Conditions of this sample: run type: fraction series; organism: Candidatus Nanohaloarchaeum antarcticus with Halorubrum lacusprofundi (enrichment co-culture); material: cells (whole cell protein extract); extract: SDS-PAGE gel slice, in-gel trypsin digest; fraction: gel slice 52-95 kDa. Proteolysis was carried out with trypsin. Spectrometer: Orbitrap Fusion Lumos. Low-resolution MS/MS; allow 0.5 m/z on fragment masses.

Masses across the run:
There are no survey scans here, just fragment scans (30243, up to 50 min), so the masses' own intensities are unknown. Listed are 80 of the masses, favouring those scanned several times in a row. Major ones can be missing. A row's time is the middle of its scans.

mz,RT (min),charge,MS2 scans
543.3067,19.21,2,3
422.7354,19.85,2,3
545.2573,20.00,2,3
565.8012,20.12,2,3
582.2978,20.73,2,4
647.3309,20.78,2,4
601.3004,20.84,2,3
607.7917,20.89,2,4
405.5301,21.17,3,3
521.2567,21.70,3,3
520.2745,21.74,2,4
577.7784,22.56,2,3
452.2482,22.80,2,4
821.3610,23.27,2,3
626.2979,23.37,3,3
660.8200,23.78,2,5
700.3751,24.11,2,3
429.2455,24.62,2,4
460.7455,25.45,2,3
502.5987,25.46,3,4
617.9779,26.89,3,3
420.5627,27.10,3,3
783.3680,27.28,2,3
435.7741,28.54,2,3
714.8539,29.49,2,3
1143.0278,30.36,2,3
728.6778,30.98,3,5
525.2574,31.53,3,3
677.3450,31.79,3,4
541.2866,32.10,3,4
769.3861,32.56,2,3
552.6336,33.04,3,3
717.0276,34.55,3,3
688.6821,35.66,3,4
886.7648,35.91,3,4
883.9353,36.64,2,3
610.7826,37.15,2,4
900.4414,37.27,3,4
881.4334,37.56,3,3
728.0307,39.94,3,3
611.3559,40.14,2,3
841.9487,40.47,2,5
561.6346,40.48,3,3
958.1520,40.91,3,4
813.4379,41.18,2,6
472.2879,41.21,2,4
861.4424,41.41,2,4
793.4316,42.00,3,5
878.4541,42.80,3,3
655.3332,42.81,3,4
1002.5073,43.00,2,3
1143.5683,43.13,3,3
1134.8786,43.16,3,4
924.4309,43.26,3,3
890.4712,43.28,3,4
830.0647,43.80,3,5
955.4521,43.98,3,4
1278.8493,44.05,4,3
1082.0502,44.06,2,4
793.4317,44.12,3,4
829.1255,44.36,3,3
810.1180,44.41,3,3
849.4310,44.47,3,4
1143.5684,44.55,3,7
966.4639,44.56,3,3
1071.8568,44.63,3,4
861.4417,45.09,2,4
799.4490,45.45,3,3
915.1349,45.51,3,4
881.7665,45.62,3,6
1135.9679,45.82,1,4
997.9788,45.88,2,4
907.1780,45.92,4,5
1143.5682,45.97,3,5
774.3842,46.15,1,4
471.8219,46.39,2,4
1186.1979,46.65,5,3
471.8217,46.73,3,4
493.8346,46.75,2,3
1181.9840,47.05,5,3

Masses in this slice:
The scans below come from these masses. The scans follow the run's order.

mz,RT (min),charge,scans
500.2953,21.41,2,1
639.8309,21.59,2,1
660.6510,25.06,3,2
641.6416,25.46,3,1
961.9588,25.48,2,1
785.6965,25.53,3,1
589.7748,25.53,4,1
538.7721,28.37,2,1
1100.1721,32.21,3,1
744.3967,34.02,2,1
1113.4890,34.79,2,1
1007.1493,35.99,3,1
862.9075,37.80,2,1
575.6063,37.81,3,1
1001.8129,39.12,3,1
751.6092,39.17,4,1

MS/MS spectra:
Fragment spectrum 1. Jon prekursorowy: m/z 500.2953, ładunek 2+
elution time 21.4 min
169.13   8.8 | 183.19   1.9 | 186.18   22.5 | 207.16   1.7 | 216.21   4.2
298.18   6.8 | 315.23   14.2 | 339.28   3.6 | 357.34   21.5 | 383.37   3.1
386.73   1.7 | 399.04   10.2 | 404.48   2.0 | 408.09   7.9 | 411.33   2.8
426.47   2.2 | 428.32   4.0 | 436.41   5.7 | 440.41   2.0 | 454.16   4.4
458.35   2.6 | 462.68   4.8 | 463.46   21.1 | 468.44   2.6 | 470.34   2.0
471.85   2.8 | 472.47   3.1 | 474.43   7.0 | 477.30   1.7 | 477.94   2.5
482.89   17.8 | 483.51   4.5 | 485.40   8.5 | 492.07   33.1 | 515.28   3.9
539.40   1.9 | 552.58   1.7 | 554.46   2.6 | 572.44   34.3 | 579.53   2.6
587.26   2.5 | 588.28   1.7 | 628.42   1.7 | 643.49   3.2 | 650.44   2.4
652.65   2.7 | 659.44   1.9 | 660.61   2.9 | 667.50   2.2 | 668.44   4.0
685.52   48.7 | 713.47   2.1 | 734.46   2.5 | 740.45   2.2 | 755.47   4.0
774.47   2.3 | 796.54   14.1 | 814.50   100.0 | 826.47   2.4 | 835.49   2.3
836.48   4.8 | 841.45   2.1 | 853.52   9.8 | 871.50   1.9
Candidates:
* GQELSKPIK: 99%
Fragment annotation:
b2-NH3	169.13
b2	186.18
b3-NH3	298.18
b3	315.23
y3-H2O	339.28
y3	357.34
y7-H2O^2	399.04
b4-NH3	411.33
b4	428.32
y4-NH3	468.44
y8^2	471.85
y4	485.40
b5	515.28
y5-H2O	554.46
y5	572.44
b6	643.49
y6-H2O	667.50
y6	685.52
b7	740.45
y7-H2O	796.54
y7	814.50
b8-H2O	835.49
b8-NH3	836.48
b8	853.52

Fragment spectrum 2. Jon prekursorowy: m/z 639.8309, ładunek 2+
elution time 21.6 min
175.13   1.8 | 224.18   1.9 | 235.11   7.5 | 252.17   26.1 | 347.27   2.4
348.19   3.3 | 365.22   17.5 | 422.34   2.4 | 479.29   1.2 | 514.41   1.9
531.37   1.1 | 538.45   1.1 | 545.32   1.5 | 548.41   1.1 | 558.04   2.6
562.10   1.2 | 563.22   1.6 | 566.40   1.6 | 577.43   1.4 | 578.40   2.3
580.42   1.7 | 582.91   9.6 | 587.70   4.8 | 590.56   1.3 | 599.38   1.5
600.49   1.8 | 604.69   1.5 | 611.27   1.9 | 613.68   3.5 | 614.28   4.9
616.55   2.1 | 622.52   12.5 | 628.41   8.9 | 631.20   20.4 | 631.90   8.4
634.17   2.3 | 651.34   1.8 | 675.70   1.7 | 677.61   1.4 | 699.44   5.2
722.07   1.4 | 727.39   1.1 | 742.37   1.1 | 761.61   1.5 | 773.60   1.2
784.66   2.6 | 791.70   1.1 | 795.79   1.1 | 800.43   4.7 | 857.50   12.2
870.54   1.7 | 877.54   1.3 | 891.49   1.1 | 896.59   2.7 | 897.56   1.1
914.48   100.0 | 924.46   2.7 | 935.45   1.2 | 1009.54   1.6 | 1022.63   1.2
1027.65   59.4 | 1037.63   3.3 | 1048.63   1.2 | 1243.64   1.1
Candidates:
* NHIGGTAPEQVR: 99%
Fragment annotation:
b2-NH3	235.11
b2	252.17
b3-H2O	347.27
b3-NH3	348.19
b3	365.22
b4	422.34
y11^2	582.91
y5	628.41
prec-H2O^2	631.20
y6	699.44
y7	800.43
y8	857.50
y9-H2O	896.59
y9	914.48
y10	1027.65

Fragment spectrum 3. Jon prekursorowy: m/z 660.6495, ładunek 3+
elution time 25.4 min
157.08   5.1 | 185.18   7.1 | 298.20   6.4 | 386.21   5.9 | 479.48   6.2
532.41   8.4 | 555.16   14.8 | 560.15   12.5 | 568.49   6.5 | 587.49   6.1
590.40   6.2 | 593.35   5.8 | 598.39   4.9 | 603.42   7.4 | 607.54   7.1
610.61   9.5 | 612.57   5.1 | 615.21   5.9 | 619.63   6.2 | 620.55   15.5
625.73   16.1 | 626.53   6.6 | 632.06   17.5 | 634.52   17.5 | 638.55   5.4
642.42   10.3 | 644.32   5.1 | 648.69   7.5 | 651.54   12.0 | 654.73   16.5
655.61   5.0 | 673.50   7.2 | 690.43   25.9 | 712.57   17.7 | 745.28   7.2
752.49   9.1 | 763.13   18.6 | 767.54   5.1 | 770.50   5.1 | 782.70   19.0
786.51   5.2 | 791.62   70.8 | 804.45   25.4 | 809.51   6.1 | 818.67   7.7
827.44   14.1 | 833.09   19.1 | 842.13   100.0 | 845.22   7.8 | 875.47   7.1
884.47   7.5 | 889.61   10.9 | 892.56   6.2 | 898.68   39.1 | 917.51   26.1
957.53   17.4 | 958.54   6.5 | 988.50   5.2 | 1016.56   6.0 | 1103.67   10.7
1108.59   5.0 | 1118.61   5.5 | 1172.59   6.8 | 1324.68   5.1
Candidates:
* SPLTGTVTDSH[Carbamidomethyl]HGGWSGAR: 55%
* SPLTGTVTDSHH[Carbamidomethyl]GGWSGAR: 10%
* other: 35%
The site of the modification is ambiguous.
Fragment annotation (best match):
b2	185.18
b3	298.20
y10^2	555.16
b16^3	560.15
y11^2	612.57
y6-H2O	615.21
y18^3	632.06
prec-H2O^3	654.73
y7	690.43
y13^2	712.57
y14^2	763.13
y15-H2O^2 or y15-NH3^2	782.70
y15^2	791.62
y8-H2O	809.51
y8	827.44
y16-H2O^2	833.09
y16^2	842.13
y17-H2O^2	889.61
y17^2	898.68
y10	1108.59
y12	1324.68

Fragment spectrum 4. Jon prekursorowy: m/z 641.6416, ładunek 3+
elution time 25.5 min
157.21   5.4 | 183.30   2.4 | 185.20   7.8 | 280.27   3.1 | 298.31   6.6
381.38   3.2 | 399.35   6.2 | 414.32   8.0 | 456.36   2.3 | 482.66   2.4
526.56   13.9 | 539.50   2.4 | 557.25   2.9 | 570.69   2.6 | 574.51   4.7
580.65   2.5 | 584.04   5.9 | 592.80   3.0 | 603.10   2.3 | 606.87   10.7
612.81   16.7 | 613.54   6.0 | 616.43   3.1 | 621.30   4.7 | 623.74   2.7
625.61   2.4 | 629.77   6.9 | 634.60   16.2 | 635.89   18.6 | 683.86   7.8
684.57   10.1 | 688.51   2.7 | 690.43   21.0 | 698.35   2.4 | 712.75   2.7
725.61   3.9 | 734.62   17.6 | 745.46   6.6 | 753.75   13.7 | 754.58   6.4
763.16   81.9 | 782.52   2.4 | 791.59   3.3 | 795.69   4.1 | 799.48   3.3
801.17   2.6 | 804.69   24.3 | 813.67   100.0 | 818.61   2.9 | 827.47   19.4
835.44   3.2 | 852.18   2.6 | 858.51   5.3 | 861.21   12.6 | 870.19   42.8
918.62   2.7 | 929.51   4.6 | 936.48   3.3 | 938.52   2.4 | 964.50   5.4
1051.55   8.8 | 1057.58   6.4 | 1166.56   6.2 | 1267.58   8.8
Candidates:
* SPLTGTVTDSHHGGWSGAR: 99%
Fragment annotation:
b2	185.20
b3-H2O	280.27
b3	298.31
b4-H2O	381.38
b4	399.35
y8^2	414.32
b5	456.36
y10^2	526.56
b6	557.25
y18-H2O^3	606.87
y18^3	612.81
y6-NH3	616.43
y12^2	634.60
prec-H2O^3	635.89
y13^2	683.86
y7	690.43
y14^2	734.62
y15^2	763.16
y16-H2O^2	804.69
y16^2	813.67
y8	827.47
y17-H2O^2	861.21
y17^2	870.19
y18^2	918.62
y9	964.50
y10	1051.55
y11	1166.56
y12	1267.58

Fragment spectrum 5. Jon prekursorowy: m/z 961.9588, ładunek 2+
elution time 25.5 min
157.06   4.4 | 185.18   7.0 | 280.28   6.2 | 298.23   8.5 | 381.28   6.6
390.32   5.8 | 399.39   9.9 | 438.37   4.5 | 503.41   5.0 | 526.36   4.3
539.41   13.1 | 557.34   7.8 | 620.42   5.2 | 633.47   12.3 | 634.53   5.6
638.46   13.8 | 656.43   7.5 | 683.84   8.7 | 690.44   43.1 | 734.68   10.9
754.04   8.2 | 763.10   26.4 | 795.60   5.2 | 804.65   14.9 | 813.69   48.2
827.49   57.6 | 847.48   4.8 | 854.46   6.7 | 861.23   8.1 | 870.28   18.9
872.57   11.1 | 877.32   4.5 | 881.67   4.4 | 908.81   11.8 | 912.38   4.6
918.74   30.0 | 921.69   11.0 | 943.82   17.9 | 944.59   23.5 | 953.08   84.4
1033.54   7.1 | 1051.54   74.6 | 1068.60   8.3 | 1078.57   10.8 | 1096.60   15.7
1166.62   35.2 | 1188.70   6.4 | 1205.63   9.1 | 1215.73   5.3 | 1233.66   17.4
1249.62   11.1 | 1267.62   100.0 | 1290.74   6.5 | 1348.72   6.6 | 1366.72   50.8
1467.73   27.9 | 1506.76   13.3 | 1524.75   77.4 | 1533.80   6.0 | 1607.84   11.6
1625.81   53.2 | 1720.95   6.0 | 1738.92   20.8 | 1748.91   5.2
Same neutral mass as scan 4, at another charge and at about the same time. Recurring here: that scan's y11, y12, y13^2, y14^2, y15^2, y16^2, y17^2 and y18^2.
Candidates:
* SPLTGTVTDSHHGGWSGAR: 99%
Fragment annotation:
b2	185.18
b3-H2O	280.28
b3	298.23
b4-H2O	381.28
y4	390.32
b4	399.39
b5-H2O	438.37
y10^2	526.36
b6-H2O	539.41
b6	557.34
y6	633.47
b7-H2O	638.46
b7	656.43
y13^2	683.84
y7	690.44
y14^2	734.68
y15-H2O^2	754.04
y15^2	763.10
y16-H2O^2	804.65
y16^2	813.69
y8	827.49
b9-H2O	854.46
y17^2	870.28
b9	872.57
y18^2	918.74
prec-H2O^2	953.08
y10-H2O	1033.54
y10	1051.54
a11	1068.60
b11-H2O	1078.57
b11	1096.60
y11	1166.62
a12	1205.63
b12-H2O	1215.73
b12	1233.66
y12-H2O	1249.62
y12	1267.62
b13	1290.74
y13-H2O	1348.72
y13	1366.72
y14	1467.73
y15-H2O	1506.76
y15	1524.75
b15	1533.80
y16-H2O	1607.84
y16	1625.81
y17	1738.92
b18	1748.91

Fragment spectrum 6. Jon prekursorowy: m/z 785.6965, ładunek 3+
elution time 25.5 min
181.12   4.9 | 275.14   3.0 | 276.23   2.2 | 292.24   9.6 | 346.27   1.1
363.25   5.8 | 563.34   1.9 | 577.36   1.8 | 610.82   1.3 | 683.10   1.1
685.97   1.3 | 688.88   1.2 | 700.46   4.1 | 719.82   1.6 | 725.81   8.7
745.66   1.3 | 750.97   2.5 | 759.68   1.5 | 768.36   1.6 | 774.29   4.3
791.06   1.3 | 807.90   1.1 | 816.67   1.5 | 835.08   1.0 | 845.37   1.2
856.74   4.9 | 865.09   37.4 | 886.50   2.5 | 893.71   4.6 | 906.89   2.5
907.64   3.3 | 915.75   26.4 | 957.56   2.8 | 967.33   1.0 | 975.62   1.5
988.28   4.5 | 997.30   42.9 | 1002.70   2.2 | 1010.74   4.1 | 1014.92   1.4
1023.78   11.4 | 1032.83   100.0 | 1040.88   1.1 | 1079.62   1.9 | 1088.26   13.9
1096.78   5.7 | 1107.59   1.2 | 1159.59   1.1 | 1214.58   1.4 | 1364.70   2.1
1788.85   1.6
Candidates:
* YQAYTPNFRQEAGEHGTETR: 99%
Fragment annotation:
b2-NH3	275.14
b2	292.24
b3	363.25
y5	563.34
y6	700.46
y19-H2O^3 or y19-NH3^3	725.81
y15^2	865.09
y8	886.50
y16^2	915.75
y9	957.56
y17-H2O^2	988.28
y17^2	997.30
y18-H2O^2	1023.78
y18^2	1032.83
y19-NH3^2	1088.26
y19^2	1096.78
y11	1214.58

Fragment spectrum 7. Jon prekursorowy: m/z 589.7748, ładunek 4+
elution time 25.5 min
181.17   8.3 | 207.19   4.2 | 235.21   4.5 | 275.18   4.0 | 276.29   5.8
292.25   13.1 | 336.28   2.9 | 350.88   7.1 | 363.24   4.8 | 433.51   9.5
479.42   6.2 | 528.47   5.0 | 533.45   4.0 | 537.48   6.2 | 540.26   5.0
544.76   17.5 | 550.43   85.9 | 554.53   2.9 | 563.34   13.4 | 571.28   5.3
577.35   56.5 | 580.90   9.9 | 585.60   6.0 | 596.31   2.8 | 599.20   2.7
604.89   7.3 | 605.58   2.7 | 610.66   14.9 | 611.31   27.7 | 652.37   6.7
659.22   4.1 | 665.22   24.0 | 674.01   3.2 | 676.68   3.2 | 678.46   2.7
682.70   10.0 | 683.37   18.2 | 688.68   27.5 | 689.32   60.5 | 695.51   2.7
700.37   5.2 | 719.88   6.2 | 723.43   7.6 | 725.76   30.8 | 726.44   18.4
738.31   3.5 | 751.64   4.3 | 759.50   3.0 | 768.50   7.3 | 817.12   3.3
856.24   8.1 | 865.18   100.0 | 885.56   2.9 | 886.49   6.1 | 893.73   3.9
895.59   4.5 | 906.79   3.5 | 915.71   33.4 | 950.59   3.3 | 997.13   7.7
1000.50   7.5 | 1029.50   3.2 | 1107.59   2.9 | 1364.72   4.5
Candidates:
* YQAYTPNFRQEAGEHGTETR as its M+1 isotope: 99%
Fragment annotation:
b2-NH3	275.18
y2	276.29
b2	292.25
y6^2	350.88
b3	363.24
y9^2	479.42
y14^3	544.76
y5	563.34
y15^3	577.35
y16^3	610.66
y17^3	665.22
y6-NH3	683.37
y6	700.37
b12-H2O^2	726.44
y13^2	759.50
y15-H2O^2 or y15-NH3^2	856.24
y15^2	865.18
y8	886.49
y16^2	915.71
y17^2	997.13

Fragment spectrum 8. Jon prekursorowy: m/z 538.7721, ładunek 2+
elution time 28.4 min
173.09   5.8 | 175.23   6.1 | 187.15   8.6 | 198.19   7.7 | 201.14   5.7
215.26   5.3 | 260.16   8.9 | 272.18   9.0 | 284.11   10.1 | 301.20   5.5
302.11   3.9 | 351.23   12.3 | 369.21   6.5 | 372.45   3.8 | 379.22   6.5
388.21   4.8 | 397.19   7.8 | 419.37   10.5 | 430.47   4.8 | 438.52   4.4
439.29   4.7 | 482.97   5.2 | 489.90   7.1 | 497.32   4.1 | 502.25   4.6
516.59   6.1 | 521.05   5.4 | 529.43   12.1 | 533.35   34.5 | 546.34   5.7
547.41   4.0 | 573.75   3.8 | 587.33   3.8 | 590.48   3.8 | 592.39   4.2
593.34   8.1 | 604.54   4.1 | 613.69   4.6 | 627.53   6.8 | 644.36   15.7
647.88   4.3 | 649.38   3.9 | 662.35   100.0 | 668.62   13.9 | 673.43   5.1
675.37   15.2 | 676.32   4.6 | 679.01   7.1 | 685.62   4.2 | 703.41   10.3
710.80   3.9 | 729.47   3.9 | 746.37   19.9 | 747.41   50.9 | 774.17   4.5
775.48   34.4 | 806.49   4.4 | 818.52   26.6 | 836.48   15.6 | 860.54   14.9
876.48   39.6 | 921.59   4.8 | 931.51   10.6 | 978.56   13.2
Candidates:
* EATIENFPR: 98%
Fragment annotation:
a2	173.09
y1	175.23
b2	201.14
y2	272.18
b3-H2O	284.11
y6^2	388.21
b4-H2O	397.19
y3	419.37
y4	533.35
y5-H2O	644.36
y5	662.35
y6	775.48
y7	876.48

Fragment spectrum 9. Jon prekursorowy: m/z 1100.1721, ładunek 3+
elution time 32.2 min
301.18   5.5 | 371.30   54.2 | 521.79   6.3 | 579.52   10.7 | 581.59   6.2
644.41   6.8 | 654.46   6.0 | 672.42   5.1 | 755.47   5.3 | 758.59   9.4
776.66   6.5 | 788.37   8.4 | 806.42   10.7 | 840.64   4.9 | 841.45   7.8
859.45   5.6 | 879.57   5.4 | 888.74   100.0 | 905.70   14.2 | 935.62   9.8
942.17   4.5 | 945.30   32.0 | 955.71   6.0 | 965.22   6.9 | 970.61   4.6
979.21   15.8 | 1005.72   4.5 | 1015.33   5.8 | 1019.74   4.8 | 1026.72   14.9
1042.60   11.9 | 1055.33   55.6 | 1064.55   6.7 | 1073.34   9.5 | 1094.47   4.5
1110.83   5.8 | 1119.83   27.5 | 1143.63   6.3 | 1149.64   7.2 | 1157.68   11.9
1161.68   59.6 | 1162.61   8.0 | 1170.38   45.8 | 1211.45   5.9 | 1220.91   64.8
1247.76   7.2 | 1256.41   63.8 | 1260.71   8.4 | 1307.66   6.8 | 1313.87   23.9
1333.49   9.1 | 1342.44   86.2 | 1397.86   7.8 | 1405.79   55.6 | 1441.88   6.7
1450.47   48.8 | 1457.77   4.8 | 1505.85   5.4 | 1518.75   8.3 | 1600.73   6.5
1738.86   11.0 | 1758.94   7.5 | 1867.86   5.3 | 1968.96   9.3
Candidates:
* VGGGESEGDATTEGYLPYGSVDDRIETGDPVR: 99%
Fragment annotation:
y3	371.30
y9^2	521.79
y10^2	579.52
y6	644.41
y7-H2O	755.47
y14^2	758.59
b9	788.37
b10-H2O	841.45
b10	859.45
y16-H2O^2	879.57
y16^2	888.74
y17^2	945.30
y18^2	1026.72
y9	1042.60
y19^2	1055.33
prec-H2O^3	1094.47
y20^2	1119.83
y10	1157.68
y21^2	1170.38
y22^2	1220.91
y23^2	1256.41
y24^2	1313.87
y25-H2O^2 or y25-NH3^2	1333.49
y25^2	1342.44
y26-H2O^2	1397.86
y27^2	1450.47
y16-NH3	1758.94

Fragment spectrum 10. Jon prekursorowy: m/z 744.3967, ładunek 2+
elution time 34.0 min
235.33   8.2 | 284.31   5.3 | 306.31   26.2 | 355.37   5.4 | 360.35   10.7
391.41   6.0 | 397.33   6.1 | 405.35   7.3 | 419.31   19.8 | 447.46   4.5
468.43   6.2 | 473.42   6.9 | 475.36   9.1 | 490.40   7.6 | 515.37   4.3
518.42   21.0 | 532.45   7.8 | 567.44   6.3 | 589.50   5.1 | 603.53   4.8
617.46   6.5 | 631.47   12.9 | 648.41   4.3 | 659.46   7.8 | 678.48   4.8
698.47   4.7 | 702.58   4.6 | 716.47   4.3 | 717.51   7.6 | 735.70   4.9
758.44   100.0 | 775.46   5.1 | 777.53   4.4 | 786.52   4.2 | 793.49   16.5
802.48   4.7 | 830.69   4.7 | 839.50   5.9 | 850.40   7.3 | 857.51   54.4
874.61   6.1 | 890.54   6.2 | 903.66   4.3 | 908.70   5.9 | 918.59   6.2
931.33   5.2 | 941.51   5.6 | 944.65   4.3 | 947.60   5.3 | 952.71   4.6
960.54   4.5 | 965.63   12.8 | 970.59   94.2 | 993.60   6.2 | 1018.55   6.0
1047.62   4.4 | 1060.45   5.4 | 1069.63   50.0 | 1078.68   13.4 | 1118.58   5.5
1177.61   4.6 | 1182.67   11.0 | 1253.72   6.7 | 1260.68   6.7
Candidates:
* AYALVIVPADDAGGR: 99%
Fragment annotation:
b2	235.33
b3	306.31
y4	360.35
a4	391.41
b4	419.31
y5	475.36
a5	490.40
b5	518.42
a6	603.53
b6	631.47
a7	702.58
y8	758.44
y9-H2O	839.50
y9	857.51
y10	970.59
y11	1069.63
y12	1182.67
y13	1253.72

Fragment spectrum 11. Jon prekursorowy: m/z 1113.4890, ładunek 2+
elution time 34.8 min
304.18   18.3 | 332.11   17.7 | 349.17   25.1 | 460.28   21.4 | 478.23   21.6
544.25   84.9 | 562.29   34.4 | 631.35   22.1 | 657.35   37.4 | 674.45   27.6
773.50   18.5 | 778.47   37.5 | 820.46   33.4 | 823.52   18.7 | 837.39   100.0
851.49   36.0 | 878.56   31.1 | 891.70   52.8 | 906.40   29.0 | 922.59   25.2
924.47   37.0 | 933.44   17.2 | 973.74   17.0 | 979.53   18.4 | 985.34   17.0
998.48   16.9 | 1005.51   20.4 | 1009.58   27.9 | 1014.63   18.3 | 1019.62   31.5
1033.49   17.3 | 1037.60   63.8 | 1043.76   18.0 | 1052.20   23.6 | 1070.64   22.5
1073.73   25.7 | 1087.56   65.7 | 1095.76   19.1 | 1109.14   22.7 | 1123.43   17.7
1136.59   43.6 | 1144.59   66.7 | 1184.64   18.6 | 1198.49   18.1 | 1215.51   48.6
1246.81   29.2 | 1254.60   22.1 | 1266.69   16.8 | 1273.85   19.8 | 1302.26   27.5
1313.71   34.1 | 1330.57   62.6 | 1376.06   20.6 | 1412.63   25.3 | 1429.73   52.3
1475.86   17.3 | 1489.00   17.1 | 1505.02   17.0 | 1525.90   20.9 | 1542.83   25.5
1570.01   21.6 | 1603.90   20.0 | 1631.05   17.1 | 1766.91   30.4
Candidates: unidentified

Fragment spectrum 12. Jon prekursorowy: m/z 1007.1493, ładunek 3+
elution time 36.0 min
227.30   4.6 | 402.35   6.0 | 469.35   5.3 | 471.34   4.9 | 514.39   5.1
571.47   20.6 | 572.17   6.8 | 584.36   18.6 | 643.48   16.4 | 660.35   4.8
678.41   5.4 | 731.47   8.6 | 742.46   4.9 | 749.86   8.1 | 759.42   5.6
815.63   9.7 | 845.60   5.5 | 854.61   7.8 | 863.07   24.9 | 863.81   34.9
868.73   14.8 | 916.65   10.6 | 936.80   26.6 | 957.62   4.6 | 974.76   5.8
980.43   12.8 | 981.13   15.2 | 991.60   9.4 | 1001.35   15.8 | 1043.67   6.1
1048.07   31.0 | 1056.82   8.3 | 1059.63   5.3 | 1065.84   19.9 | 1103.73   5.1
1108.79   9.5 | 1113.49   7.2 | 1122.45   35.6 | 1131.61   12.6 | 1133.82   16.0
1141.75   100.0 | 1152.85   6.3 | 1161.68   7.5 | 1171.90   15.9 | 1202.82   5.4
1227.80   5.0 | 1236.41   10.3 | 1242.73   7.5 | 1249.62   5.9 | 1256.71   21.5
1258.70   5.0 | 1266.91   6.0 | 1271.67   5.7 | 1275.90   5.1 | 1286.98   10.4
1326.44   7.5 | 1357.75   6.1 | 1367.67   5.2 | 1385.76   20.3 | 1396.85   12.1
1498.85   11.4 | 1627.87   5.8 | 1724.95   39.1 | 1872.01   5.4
Candidates:
* GNEM[Oxidation]TEVLEEFPELEDPQTGDKIINR: 99%
Fragment annotation:
y3	402.35
y10^2	571.47
y5	643.48
b6-H2O	660.35
b6	678.41
y13^2	749.86
b7-H2O	759.42
y7	815.63
y15^2	863.07
y8	916.65
y16^2	936.80
b18-H2O^2	1043.67
y18-H2O^2	1056.82
y18^2	1065.84
y19^2 or b20-H2O^2	1122.45
b20^2 or b10-NH3	1131.61
y10	1141.75
y20^2	1171.90
y21^2	1236.41
y11	1256.71
y22^2	1286.98
y12-H2O	1367.67
y12	1385.76
y13	1498.85
y14	1627.87
y15	1724.95
y16	1872.01

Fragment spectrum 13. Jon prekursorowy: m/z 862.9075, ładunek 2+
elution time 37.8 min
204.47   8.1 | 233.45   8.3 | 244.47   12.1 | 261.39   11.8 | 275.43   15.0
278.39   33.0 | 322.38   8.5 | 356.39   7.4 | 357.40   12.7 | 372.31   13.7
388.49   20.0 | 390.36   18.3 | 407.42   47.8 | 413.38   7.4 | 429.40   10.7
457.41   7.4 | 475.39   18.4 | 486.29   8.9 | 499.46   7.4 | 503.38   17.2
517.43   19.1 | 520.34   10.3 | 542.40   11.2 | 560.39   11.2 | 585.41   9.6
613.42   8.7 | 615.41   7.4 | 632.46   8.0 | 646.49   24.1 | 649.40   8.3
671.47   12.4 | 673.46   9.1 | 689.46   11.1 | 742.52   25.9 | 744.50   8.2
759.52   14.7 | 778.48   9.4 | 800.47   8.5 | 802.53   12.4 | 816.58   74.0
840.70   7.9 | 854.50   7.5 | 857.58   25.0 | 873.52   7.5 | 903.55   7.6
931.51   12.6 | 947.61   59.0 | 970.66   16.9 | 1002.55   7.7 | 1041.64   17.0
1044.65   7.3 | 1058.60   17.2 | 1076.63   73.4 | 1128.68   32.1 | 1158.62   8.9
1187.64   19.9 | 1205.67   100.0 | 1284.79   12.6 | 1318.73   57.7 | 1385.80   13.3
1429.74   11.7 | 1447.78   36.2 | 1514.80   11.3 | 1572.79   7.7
Candidates:
* YNELEEMGLEELAGK: 99%
Fragment annotation:
y3	275.43
b2	278.39
y4	388.49
b3-NH3	390.36
b3	407.42
y5-H2O	499.46
b4-NH3	503.38
y5	517.43
b4	520.34
b5-NH3	632.46
y6	646.49
b5	649.40
y7-NH3	742.52
y7	759.52
b6	778.48
y8	816.58
y9	947.61
y10-H2O	1058.60
y10	1076.63
y11-H2O	1187.64
y11	1205.67
y12	1318.73
y13-H2O	1429.74
y13	1447.78

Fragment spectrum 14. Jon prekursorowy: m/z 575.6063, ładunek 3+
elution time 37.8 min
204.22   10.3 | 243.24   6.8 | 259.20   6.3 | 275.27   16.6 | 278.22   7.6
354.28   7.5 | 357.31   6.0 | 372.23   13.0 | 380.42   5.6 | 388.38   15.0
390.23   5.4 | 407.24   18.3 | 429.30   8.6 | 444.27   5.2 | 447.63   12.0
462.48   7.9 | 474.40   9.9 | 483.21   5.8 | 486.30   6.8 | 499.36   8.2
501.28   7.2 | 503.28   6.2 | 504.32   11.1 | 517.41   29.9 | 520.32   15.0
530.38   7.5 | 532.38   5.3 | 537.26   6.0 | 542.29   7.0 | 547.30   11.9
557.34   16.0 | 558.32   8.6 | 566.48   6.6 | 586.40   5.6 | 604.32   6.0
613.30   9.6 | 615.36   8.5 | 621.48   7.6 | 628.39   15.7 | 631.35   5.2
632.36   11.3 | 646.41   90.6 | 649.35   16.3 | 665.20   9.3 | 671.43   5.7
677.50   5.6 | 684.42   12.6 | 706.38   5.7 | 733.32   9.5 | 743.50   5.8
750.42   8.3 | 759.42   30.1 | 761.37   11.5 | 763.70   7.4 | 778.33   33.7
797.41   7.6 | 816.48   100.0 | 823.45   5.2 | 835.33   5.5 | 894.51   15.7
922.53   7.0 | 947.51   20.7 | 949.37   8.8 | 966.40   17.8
Same neutral mass as scan 13, at another charge and at about the same time. The peaks in common include that scan's b6, y3, y4, y5, y6, y7, y8 and y9.
Candidates:
* YNELEEMGLEELAGK: 99%
Fragment annotation:
y2	204.22
y5^2	259.20
y3	275.27
b2	278.22
y7^2	380.42
y4	388.38
b3-NH3	390.23
b3	407.24
y9^2	474.40
y5-H2O	499.36
b4-NH3	503.28
y5	517.41
b4	520.32
y6-H2O	628.39
b5-H2O	631.35
b5-NH3	632.36
y6	646.41
b5	649.35
a6	750.42
y7	759.42
b13^2 or b6-NH3	761.37
b6	778.33
y8	816.48
y9	947.51
b8	966.40

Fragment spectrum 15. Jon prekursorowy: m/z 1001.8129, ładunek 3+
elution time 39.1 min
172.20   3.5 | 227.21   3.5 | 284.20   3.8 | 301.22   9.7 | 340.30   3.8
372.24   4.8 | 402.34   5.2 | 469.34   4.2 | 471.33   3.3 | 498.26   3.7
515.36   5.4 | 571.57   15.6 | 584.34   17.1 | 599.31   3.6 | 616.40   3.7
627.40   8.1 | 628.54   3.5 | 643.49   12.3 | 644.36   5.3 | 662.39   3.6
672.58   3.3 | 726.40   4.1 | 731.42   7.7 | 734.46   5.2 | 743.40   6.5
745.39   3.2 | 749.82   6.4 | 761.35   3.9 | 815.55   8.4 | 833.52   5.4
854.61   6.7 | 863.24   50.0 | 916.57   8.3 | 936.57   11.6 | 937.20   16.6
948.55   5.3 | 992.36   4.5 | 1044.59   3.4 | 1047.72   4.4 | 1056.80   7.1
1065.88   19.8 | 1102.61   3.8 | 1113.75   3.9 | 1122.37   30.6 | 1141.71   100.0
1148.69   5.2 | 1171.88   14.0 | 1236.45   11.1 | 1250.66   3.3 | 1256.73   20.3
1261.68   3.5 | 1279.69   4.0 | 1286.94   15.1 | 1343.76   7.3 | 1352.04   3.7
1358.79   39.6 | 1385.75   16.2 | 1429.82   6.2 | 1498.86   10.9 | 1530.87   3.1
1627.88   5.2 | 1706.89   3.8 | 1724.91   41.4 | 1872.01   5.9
Compared with scan 12, this peptide measures about 16.01 Da lighter. Recurring here: that scan's y14, y15, y15^2, y16, y16^2, y18^2, y20^2 and y22^2. Shifted by that mass: scan 12's b6 to 662.39.
Candidates:
* GNEMTEVLEEFPELEDPQTGDKIINR: 99%
Fragment annotation:
b2	172.20
b3-NH3	284.20
b3	301.22
y3	402.34
y4	515.36
y10^2	571.57
y5	643.49
b6	662.39
b7-H2O	743.40
y13^2	749.82
b7	761.35
y7	815.55
y15^2	863.24
y8	916.57
y16^2	936.57
y18^2	1065.88
y19^2	1122.37
y10	1141.71
y20^2	1171.88
y21^2 or b22-H2O^2	1236.45
y11	1256.73
b11-H2O	1261.68
b11	1279.69
y22^2	1286.94
y12	1385.75
y13	1498.86
y14	1627.88
y15-H2O	1706.89
y15	1724.91
y16	1872.01

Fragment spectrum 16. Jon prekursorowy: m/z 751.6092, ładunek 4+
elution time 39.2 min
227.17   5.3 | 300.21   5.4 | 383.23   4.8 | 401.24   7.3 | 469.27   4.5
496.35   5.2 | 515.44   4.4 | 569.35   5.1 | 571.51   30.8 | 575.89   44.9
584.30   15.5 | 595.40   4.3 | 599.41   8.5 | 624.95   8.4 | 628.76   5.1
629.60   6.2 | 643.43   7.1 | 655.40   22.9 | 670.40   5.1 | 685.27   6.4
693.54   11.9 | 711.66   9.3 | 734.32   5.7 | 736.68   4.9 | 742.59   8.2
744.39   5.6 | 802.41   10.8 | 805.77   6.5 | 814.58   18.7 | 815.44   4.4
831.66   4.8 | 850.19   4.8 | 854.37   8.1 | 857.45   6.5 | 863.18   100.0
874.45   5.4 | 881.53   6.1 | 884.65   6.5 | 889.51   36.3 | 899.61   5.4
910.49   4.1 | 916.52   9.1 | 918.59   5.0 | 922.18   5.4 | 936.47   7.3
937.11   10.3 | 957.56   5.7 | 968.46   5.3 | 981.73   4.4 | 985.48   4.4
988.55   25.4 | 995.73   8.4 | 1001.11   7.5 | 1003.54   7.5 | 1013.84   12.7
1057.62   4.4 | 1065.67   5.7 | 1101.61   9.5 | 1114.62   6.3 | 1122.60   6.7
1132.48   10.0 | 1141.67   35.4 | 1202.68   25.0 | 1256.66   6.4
The same neutral mass as scan 15, in a different charge state and at about the same time. Recurring here: scan 15's y5, y8, y10, y10^2, y11, y15^2, y16^2 and y18^2.
Candidates:
* GNEMTEVLEEFPELEDPQTGDKIINR: 90%
Fragment annotation:
y4	515.44
y10^2	571.51
y15^3	575.89
y16^3	624.95
y5	643.43
y12^2	693.54
y19-H2O^3	742.59
y14^2	814.58
y15-H2O^2 or y15-NH3^2	854.37
b8-NH3	857.45
y15^2	863.18
y8-NH3	899.61
y8	916.52
y16^2	936.47
b9-H2O	985.48
y17^2	1001.11
b9	1003.54
y18^2	1065.67
b10	1132.48
y10	1141.67
y11	1256.66

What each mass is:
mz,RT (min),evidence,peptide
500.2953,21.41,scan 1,GQELSKPIK
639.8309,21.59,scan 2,NHIGGTAPEQVR
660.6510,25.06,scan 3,SPLTGTVTDSH[Carbamidomethyl]HGGWSGAR (uncertain)
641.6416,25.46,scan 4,SPLTGTVTDSHHGGWSGAR
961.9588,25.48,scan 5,SPLTGTVTDSHHGGWSGAR
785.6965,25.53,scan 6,YQAYTPNFRQEAGEHGTETR
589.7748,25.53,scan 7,YQAYTPNFRQEAGEHGTETR as its M+1 isotope
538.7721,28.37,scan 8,EATIENFPR
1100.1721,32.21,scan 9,VGGGESEGDATTEGYLPYGSVDDRIETGDPVR
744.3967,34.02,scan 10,AYALVIVPADDAGGR
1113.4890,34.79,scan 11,unassigned
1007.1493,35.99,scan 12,GNEM[Oxidation]TEVLEEFPELEDPQTGDKIINR
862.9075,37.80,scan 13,YNELEEMGLEELAGK
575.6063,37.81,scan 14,YNELEEMGLEELAGK
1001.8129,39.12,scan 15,GNEMTEVLEEFPELEDPQTGDKIINR
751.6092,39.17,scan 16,GNEMTEVLEEFPELEDPQTGDKIINR